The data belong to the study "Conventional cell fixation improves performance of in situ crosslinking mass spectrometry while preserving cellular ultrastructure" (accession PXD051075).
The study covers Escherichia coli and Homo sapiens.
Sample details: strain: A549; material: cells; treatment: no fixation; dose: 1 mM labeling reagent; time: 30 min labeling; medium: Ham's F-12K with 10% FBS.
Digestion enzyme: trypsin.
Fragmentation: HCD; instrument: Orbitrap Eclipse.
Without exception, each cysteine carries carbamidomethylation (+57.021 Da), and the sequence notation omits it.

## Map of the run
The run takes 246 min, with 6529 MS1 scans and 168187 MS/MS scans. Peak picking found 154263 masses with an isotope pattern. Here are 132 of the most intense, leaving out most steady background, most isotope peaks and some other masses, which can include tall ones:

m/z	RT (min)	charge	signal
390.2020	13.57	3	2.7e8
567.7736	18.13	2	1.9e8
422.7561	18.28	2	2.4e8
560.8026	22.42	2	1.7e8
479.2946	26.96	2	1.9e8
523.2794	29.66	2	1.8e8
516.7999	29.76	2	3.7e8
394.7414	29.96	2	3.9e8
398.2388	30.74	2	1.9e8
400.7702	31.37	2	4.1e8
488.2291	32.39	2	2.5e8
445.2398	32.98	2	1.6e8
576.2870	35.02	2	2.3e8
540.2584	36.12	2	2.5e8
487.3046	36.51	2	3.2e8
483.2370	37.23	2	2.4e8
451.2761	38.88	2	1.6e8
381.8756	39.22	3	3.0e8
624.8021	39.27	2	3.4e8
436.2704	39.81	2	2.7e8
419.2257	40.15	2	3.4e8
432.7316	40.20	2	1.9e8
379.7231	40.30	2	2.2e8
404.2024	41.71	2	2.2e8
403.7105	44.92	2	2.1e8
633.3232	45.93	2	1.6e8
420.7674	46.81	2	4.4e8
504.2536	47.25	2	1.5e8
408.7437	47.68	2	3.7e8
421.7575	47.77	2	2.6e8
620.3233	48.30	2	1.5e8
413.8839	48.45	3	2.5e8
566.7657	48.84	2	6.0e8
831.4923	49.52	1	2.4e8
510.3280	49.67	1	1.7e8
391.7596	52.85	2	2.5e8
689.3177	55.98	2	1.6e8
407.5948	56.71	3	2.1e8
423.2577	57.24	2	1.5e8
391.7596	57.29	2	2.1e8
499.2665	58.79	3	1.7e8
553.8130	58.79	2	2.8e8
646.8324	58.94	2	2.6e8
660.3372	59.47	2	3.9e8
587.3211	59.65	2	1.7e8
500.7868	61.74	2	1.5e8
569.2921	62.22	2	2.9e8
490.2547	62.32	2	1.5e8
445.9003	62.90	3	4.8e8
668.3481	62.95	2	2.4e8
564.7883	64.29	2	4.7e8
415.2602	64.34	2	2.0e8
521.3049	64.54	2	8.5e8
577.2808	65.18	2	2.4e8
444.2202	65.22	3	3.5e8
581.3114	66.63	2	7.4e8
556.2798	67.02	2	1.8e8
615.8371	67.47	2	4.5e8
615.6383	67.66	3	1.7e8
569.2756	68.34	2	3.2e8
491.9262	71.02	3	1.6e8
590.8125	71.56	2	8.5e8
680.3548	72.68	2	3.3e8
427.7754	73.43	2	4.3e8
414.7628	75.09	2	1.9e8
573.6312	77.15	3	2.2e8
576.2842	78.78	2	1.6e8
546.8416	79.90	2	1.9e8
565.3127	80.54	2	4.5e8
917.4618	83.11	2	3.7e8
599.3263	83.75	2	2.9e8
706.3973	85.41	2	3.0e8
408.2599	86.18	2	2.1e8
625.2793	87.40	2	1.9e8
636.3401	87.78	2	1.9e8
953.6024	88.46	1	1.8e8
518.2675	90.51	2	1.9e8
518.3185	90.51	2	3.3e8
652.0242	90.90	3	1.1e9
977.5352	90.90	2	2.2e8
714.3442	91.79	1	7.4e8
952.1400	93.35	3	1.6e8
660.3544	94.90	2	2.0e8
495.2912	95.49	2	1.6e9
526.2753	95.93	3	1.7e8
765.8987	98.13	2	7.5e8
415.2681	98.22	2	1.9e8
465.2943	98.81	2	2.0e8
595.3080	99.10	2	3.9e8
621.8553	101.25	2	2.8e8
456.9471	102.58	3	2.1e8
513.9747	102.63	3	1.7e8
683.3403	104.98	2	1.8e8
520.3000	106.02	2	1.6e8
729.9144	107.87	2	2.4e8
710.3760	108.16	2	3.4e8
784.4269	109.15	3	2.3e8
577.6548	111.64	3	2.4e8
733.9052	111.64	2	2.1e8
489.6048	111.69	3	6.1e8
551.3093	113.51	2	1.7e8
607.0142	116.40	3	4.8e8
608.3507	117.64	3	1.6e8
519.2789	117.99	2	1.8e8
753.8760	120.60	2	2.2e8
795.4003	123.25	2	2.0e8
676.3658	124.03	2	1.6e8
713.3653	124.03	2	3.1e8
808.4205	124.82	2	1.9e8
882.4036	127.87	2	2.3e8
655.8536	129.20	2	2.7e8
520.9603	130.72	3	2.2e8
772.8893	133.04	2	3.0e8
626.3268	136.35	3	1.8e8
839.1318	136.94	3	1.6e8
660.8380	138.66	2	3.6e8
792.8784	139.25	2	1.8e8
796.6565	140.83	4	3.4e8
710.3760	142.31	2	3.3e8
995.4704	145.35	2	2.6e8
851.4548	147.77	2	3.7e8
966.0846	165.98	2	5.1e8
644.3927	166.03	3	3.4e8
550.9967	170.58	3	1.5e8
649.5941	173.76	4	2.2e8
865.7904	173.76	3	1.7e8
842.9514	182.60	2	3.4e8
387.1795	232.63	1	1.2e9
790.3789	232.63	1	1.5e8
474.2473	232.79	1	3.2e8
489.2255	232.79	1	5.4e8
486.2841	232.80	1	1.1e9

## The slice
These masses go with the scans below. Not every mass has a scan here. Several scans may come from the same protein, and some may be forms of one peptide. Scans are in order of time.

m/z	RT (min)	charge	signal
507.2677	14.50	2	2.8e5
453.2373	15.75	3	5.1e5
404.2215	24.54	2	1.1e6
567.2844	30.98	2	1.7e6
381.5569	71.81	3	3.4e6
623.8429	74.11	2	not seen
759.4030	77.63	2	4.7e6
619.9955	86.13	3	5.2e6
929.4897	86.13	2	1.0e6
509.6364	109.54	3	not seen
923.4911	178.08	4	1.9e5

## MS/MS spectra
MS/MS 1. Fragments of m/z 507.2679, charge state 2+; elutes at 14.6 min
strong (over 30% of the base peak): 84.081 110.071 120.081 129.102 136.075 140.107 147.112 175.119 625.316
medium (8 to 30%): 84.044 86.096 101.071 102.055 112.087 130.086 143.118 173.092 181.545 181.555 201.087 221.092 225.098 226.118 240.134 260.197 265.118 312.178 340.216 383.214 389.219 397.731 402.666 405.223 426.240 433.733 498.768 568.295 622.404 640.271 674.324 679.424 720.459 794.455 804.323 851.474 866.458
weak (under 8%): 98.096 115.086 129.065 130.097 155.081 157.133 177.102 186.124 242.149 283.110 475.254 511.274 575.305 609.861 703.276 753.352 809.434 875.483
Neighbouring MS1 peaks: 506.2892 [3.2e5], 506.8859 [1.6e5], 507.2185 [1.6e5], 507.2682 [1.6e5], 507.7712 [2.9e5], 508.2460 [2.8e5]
Call: FGK[Propionyl]GGQAHR
ID confidence: 0.90
Protein: Succinate dehydrogenase [ubiquinone] flavoprotein subunit, mitochondrial (SDHA, P31040)
Peak labels: 625.32 y(6), 110.07 imm. H, 175.12 y(1), 120.08 imm. F, 405.22 y(7)²⁺, 866.46 y(8), 389.22 b(3), 433.73 y(8)²⁺, 568.30 y(5), 84.04 imm. Q-NH3, 101.07 imm. Q, 112.09 imm. R-NH3, 312.18 y(2), 383.21 y(3), 809.43 y(7), 177.10 a(2), 511.27 y(4)

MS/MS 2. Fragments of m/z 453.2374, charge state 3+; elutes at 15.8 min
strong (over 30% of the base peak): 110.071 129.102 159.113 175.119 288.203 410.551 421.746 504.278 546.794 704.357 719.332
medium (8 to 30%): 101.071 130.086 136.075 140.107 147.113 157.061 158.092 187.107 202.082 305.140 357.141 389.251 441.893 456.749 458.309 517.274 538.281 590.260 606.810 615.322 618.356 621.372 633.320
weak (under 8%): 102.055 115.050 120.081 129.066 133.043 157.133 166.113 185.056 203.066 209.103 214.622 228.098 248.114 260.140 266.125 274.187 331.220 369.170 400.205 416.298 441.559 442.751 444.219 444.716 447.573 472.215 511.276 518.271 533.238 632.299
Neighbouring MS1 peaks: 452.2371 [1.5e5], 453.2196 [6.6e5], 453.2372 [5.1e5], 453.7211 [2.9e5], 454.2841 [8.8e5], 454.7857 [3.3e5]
Call: GAHAREDYK[Propionyl]VR
ID confidence: 0.90
Protein: Succinate dehydrogenase [ubiquinone] flavoprotein subunit, mitochondrial (SDHA, P31040)
Peak labels: 546.79 y(8)²⁺, 410.55 y(9)³⁺, 110.07 imm. H, 175.12 y(1), 615.32 y(9)²⁺, 621.37 y(4), 136.08 imm. Y, 538.28 y(8)-NH3²⁺, 101.07 a(2), 458.31 y(3), 158.09 y(1)-NH3, 606.81 y(9)-NH3²⁺, 274.19 y(2), 511.28 y(7)²⁺, 472.22 ARED internal, 129.07 b(2), 369.17 b(7)²⁺, 248.11 b(3)-H2O, 102.06 imm. E, 266.13 b(3)

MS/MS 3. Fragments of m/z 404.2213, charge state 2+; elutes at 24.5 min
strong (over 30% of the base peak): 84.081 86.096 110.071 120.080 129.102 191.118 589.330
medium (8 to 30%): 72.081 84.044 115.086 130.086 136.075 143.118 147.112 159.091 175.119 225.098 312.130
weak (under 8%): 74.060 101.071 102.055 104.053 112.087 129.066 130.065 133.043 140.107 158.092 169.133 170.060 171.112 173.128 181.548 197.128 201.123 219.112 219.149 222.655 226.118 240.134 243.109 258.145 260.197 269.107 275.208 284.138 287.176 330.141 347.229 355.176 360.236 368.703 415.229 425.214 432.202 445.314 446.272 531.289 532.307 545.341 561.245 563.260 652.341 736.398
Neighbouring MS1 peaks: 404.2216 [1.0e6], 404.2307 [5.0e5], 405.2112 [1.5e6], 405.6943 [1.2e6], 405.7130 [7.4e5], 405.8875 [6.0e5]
Call: AFGGQSLK
ID confidence: 0.99
Protein: Succinate dehydrogenase [ubiquinone] flavoprotein subunit, mitochondrial (SDHA, P31040)
Peak labels: 120.08 imm. F, 129.10 y(1)-H2O, 589.33 y(6), 86.10 imm. L/I, 84.08 imm. K-NH3, 191.12 a(2), 147.11 y(1), 130.09 y(1)-NH3, 84.04 imm. Q-NH3, 347.23 y(3), 260.20 y(2), 101.07 imm. Q, 243.11 GGQ internal, 330.14 GGQS internal, 219.11 b(2), 736.40 y(7), 532.31 y(5), 258.15 y(5)-NH3²⁺, 201.12 SL internal, 173.13 SL-CO internal, 368.70 y(7)²⁺

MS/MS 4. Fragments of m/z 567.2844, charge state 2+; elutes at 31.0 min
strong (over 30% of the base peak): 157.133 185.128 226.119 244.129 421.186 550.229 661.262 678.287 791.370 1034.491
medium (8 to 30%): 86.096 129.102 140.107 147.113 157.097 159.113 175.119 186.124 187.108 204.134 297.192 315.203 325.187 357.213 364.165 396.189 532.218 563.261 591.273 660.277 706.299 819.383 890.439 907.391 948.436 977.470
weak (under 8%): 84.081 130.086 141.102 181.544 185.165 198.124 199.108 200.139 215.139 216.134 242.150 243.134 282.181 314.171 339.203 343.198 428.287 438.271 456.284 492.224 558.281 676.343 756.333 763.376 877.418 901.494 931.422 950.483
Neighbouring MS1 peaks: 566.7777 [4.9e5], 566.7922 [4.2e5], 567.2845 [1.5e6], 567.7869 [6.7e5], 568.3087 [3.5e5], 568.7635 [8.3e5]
Call: VGSVLQEGCGK
ID confidence: 0.99
Protein: Succinate dehydrogenase [ubiquinone] flavoprotein subunit, mitochondrial (SDHA, P31040)
Peak labels: 791.37 y(7), 678.29 y(6), 550.23 y(5), 226.12 b(3)-H2O, 1034.49 y(10), 661.26 y(6)-NH3, 421.19 y(4), 244.13 b(3), 157.10 b(2), 129.10 a(2), 977.47 y(9), 325.19 b(4)-H2O, 86.10 imm. L/I, 890.44 y(8), 660.28 y(6)-H2O, 315.20 a(4), 204.13 y(2), 357.21 GSVL internal, 364.17 y(3), 186.12 y(2)-H2O, 147.11 y(1), 187.11 y(2)-NH3, 532.22 y(5)-H2O, 396.19 y(7)²⁺, 84.08 imm. K-NH3, 343.20 b(4), 558.28 p-H2O²⁺, 242.15 LQ internal, 428.29 a(5), 438.27 b(5)-H2O, 130.09 y(1)-NH3, 456.28 b(5), 216.13 a(3)
Probable second peptide in the scan: ALELDSNNEK (2+, m/z 566.78): 185.13 b(2), 314.17 b(3), 591.27 y(5), 706.30 y(6), 819.38 y(7)

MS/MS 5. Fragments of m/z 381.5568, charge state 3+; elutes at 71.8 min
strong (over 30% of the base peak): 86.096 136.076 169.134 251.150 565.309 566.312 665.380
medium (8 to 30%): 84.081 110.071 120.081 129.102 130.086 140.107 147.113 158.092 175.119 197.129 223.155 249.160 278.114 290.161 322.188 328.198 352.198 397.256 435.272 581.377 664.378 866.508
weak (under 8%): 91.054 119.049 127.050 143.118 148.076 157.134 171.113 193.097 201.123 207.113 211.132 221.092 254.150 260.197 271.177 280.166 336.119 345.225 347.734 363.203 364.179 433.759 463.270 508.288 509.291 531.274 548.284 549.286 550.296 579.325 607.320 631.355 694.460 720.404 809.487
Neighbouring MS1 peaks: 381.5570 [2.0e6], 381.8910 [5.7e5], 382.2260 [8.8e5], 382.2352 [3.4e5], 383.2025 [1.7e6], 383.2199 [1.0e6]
Call: LYGDLK[Propionyl]HLK
ID confidence: 0.75
Protein: Succinate dehydrogenase [ubiquinone] flavoprotein subunit, mitochondrial (SDHA, P31040), if the peptide is right
Peak labels: 136.08 imm. Y, 86.10 imm. L/I, 110.07 imm. H, 147.11 y(1), 397.26 y(3), 581.38 y(4), 129.10 y(1)-H2O, 84.08 imm. K-NH3, 866.51 y(7), 130.09 y(1)-NH3, 249.16 a(2), 435.27 LK[Propionyl]H internal, 260.20 y(2), 694.46 y(5), 336.12 YGD internal, 347.73 y(5)²⁺, 809.49 y(6), 433.76 y(7)²⁺, 550.30 DLK[Propionyl]H internal

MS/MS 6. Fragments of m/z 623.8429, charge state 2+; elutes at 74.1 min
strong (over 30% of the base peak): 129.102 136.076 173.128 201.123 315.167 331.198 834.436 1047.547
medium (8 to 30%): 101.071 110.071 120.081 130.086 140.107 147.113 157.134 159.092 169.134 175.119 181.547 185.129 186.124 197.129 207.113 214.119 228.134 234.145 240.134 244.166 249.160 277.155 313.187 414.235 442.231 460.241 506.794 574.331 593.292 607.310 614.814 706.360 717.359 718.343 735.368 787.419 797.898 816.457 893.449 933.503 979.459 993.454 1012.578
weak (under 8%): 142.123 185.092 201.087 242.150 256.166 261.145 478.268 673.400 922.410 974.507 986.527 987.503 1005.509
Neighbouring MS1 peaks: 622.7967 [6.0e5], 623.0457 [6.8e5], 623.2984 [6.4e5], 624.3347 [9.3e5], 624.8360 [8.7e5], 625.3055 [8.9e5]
Call: YAPVAK[Propionyl]DLASR
ID confidence: 0.25
Protein: Succinate dehydrogenase [ubiquinone] flavoprotein subunit, mitochondrial (SDHA, P31040), if the peptide is right
Peak labels: 136.08 imm. Y, 175.12 y(1), 506.79 y(9)²⁺, 816.46 y(7), 1012.58 y(9), 207.11 a(2)

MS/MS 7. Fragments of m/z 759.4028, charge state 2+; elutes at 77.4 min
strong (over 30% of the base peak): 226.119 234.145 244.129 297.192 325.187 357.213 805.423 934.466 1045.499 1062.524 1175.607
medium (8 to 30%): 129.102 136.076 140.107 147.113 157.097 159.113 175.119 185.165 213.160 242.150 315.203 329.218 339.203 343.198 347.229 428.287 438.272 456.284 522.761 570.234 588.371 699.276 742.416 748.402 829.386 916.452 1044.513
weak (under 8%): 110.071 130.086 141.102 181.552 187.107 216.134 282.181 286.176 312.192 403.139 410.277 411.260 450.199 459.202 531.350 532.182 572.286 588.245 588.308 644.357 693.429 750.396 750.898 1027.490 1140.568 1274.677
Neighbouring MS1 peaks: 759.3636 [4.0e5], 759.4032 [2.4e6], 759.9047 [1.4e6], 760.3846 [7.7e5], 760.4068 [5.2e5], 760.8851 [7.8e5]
Relative to scan 4, the neutral mass is about 384.24 Da heavier. Recurring here: scan 4's b(2), b(3), b(4), b(5) and y(1). Moved by the same mass: scan 4's y(2) to 588.37 (y(5) here), y(3) to 748.40 (y(6) here), y(4) to 805.42 (y(7) here), y(5) to 934.47 (y(8) here), y(6) to 1062.52 (y(9) here).
Call: VGSVLQEGCGK[Propionyl]ISK
ID confidence: 0.90
Protein: Succinate dehydrogenase [ubiquinone] flavoprotein subunit, mitochondrial (SDHA, P31040)
Peak labels: 934.47 y(8), 1175.61 y(10), 805.42 y(7), 1062.52 y(9), 226.12 b(3)-H2O, 1045.50 y(9)-NH3, 244.13 b(3), 234.15 y(2), 325.19 b(4)-H2O, 357.21 GSVL internal, 315.20 a(4), 347.23 y(3), 343.20 b(4), 129.10 a(2), 588.37 y(5), 242.15 LQ internal, 916.45 y(8)-H2O, 748.40 y(6), 428.29 a(5), 1044.51 y(9)-H2O, 147.11 y(1), 157.10 b(2), 456.28 b(5), 438.27 b(5)-H2O, 522.76 y(9)-H2O²⁺, 159.11 SV-CO internal, 213.16 VL internal, 329.22 y(3)-H2O, 185.17 VL-CO internal, 750.90 p-H2O²⁺+i, 750.40 p-H2O²⁺, 216.13 a(3), 187.11 SV internal, 588.31 y(10)²⁺, 459.20 GCGK[Propionyl] internal, 531.35 y(4), 130.09 y(1)-NH3, 1274.68 y(11)

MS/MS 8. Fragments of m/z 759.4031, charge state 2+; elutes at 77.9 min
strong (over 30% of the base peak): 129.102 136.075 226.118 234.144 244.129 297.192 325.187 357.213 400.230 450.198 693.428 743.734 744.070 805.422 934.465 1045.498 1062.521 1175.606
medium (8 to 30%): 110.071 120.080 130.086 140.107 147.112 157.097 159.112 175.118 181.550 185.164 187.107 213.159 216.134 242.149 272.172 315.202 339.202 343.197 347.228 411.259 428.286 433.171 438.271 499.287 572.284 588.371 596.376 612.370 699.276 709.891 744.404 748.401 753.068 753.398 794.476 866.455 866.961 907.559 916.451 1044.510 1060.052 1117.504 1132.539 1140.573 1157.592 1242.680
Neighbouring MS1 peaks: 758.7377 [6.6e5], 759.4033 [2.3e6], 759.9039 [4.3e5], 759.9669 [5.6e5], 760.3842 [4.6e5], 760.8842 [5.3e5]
Same precursor as scan 7. Shared peaks include scan 7's y(2), y(3), y(5), y(6), y(7), y(8), y(9) and y(10).
Call: VGSVLQEGCGK[Propionyl]ISK
ID confidence: 0.90
Protein: Succinate dehydrogenase [ubiquinone] flavoprotein subunit, mitochondrial (SDHA, P31040)
Peak labels: 805.42 y(7), 1175.61 y(10), 934.47 y(8), 1062.52 y(9), 226.12 b(3)-H2O, 1045.50 y(9)-NH3, 129.10 a(2), 244.13 b(3), 325.19 b(4)-H2O, 234.14 y(2), 357.21 GSVL internal, 242.15 LQ internal, 315.20 a(4), 147.11 y(1), 347.23 y(3), 343.20 b(4), 588.37 y(5), 1044.51 y(9)-H2O, 916.45 y(8)-H2O, 157.10 b(2), 748.40 y(6), 159.11 SV-CO internal, 216.13 a(3), 130.09 y(1)-NH3, 1157.59 y(10)-H2O, 187.11 SV internal, 438.27 b(5)-H2O, 185.16 VL-CO internal, 213.16 VL internal

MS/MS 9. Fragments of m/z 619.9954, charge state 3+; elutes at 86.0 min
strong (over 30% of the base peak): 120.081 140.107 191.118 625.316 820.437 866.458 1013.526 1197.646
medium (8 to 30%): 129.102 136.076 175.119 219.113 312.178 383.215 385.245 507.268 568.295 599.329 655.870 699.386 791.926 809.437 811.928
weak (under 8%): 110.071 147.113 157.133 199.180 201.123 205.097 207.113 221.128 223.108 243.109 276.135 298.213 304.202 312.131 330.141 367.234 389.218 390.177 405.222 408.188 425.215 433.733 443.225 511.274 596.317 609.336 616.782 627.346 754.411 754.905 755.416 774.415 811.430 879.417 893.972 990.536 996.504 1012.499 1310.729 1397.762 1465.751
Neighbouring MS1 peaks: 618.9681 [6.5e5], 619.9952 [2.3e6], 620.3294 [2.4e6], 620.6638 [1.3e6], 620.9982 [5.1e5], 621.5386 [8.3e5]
Against scan 1, this peptide measures about 844.44 Da heavier. Shared peaks include scan 1's y(3), y(4), y(5), y(6), y(7), y(7)²⁺, y(8) and y(8)²⁺.
Call: AFGGQSLK[Propionyl]FGK[Propionyl]GGQAHR
ID confidence: 0.90
Protein: Succinate dehydrogenase [ubiquinone] flavoprotein subunit, mitochondrial (SDHA, P31040)
Peak labels: 191.12 a(2), 120.08 imm. F, 820.44 y(15)²⁺, 1013.53 y(9), 866.46 y(8), 625.32 y(6), 1197.65 y(10), 219.11 b(2), 699.39 y(12)²⁺, 599.33 y(10)²⁺, 175.12 y(1), 809.44 y(7), 791.93 y(14)²⁺, 507.27 y(9)²⁺, 568.30 y(5), 312.18 y(2), 655.87 y(11)²⁺, 385.25 SLK[Propionyl] internal, 383.22 y(3), 811.93 y(15)-NH3²⁺, 276.14 b(3), 754.91 y(13)-NH3²⁺, 811.43 y(15)-H2O²⁺, 1310.73 y(11), 433.73 y(8)²⁺, 330.14 GGQS internal, 1397.76 y(12), 110.07 imm. H, 243.11 GGQ internal, 201.12 SL internal, 205.10 FG internal, 405.22 y(7)²⁺, 298.21 LK[Propionyl] internal, 996.50 y(9)-NH3, 367.23 SLK[Propionyl]-H2O internal, 390.18 FGGQ internal, 596.32 y(16)³⁺, 893.97 y(16)²⁺, 389.22 K[Propionyl]FG internal, 754.41 y(13)-H2O²⁺, 511.27 y(4)

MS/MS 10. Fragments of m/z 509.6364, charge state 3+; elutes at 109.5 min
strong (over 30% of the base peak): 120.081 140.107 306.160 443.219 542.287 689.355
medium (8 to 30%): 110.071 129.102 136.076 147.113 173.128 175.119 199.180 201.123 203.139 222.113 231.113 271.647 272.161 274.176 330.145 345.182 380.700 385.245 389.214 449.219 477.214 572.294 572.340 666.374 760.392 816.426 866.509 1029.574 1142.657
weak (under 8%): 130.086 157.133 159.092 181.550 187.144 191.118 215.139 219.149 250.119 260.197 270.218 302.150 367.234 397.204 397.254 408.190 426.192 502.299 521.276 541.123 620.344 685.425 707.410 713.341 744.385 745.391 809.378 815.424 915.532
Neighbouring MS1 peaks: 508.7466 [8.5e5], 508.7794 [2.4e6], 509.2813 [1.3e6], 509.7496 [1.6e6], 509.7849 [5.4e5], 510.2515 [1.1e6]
Call: ISK[Propionyl]LYGDLK[Propionyl]HLK
ID confidence: 0.75
Protein: Succinate dehydrogenase [ubiquinone] flavoprotein subunit, mitochondrial (SDHA, P31040), if the peptide is right
Peak labels: 136.08 imm. Y, 129.10 y(1)-H2O, 201.12 b(2), 173.13 a(2), 1029.57 y(8), 147.11 y(1), 110.07 imm. H, 866.51 y(7), 385.25 b(3), 1142.66 y(9), 367.23 b(3)-H2O, 130.09 y(1)-NH3, 397.25 y(3), 260.20 y(2), 707.41 y(11)²⁺, 815.42 b(7)-H2O

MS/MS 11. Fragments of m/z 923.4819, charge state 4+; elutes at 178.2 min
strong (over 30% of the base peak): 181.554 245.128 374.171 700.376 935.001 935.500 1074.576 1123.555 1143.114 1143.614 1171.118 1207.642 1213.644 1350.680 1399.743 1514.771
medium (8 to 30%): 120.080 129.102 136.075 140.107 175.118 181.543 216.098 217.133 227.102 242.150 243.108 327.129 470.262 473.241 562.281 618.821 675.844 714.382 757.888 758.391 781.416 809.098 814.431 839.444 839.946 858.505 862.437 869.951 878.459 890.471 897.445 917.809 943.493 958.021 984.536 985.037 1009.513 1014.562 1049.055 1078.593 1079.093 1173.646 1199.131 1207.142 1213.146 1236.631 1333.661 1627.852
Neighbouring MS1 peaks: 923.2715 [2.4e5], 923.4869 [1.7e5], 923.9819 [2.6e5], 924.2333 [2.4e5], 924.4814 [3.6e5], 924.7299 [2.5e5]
Call: LTRPGSSYFNLNPFEVLQIDPEVTDEEIK[Propionyl]KR
ID confidence: 0.45
Lower-ranked matches: LTRPGSSYFNLNPFEVLQIDPEVTDEEIKK[Propionyl]R [0.40]
Too few site-determining ions to place the modification firmly.
Protein: DnaJ homolog subfamily C member 8 (DNAJC8, O75937)
Peak labels, assuming the first: 1399.74 y(11), 1350.68 b(12), 700.38 y(11)²⁺, 374.17 PFE internal, 1074.58 y(8), 935.50 y(15)²⁺+i, 1171.12 y(19)²⁺, 1123.56 b(10), 245.13 PF internal, 1514.77 y(12), 935.00 y(15)²⁺, 862.44 b(8), 473.24 PFEV internal, 814.43 y(13)²⁺, 175.12 y(1), 985.04 y(16)²⁺+i, 242.15 LQ internal, 1236.63 b(11), 869.95 y(14)-NH3²⁺, 217.13 PF-CO internal, 120.08 imm. F, 562.28 b(10)²⁺, 618.82 b(11)²⁺, 878.46 y(14)²⁺, 1049.06 y(17)²⁺, 758.39 y(12)²⁺+i, 136.08 imm. Y, 984.54 y(16)²⁺, 227.10 PE internal, 858.51 y(6), 714.38 PFEVLQ internal, 675.84 b(12)²⁺, 1009.51 b(9), 757.89 y(12)²⁺, 1627.85 y(13), 1333.66 b(12)-NH3, 1173.65 y(9), 470.26 EVLQ internal

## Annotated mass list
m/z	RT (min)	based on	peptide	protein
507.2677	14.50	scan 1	FGK[Propionyl]GGQAHR	SDHA
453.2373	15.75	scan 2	GAHAREDYK[Propionyl]VR	SDHA
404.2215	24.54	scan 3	AFGGQSLK	SDHA
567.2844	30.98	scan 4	VGSVLQEGCGK	SDHA
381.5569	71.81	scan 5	LYGDLK[Propionyl]HLK (uncertain)	SDHA, if the peptide is right
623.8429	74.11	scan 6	YAPVAK[Propionyl]DLASR (only a guess)	SDHA, if the peptide is right
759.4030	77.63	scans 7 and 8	VGSVLQEGCGK[Propionyl]ISK	SDHA
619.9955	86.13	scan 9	AFGGQSLK[Propionyl]FGK[Propionyl]GGQAHR	SDHA
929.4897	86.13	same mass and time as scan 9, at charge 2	AFGGQSLK[Propionyl]FGK[Propionyl]GGQAHR	SDHA
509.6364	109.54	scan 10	ISK[Propionyl]LYGDLK[Propionyl]HLK (uncertain)	SDHA, if the peptide is right
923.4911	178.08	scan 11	LTRPGSSYFNLNPFEVLQIDPEVTDEEIK[Propionyl]KR (site uncertain)	DNAJC8

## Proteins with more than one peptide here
- Scans 1, 2, 3, 4, 7, 8 and 9: 6 peptides of Succinate dehydrogenase [ubiquinone] flavoprotein subunit, mitochondrial (SDHA, P31040). These scans cover residues 172-188, 528-541 and 590-600 of its 664 residues. Scans 5, 6 and 10 may belong here too.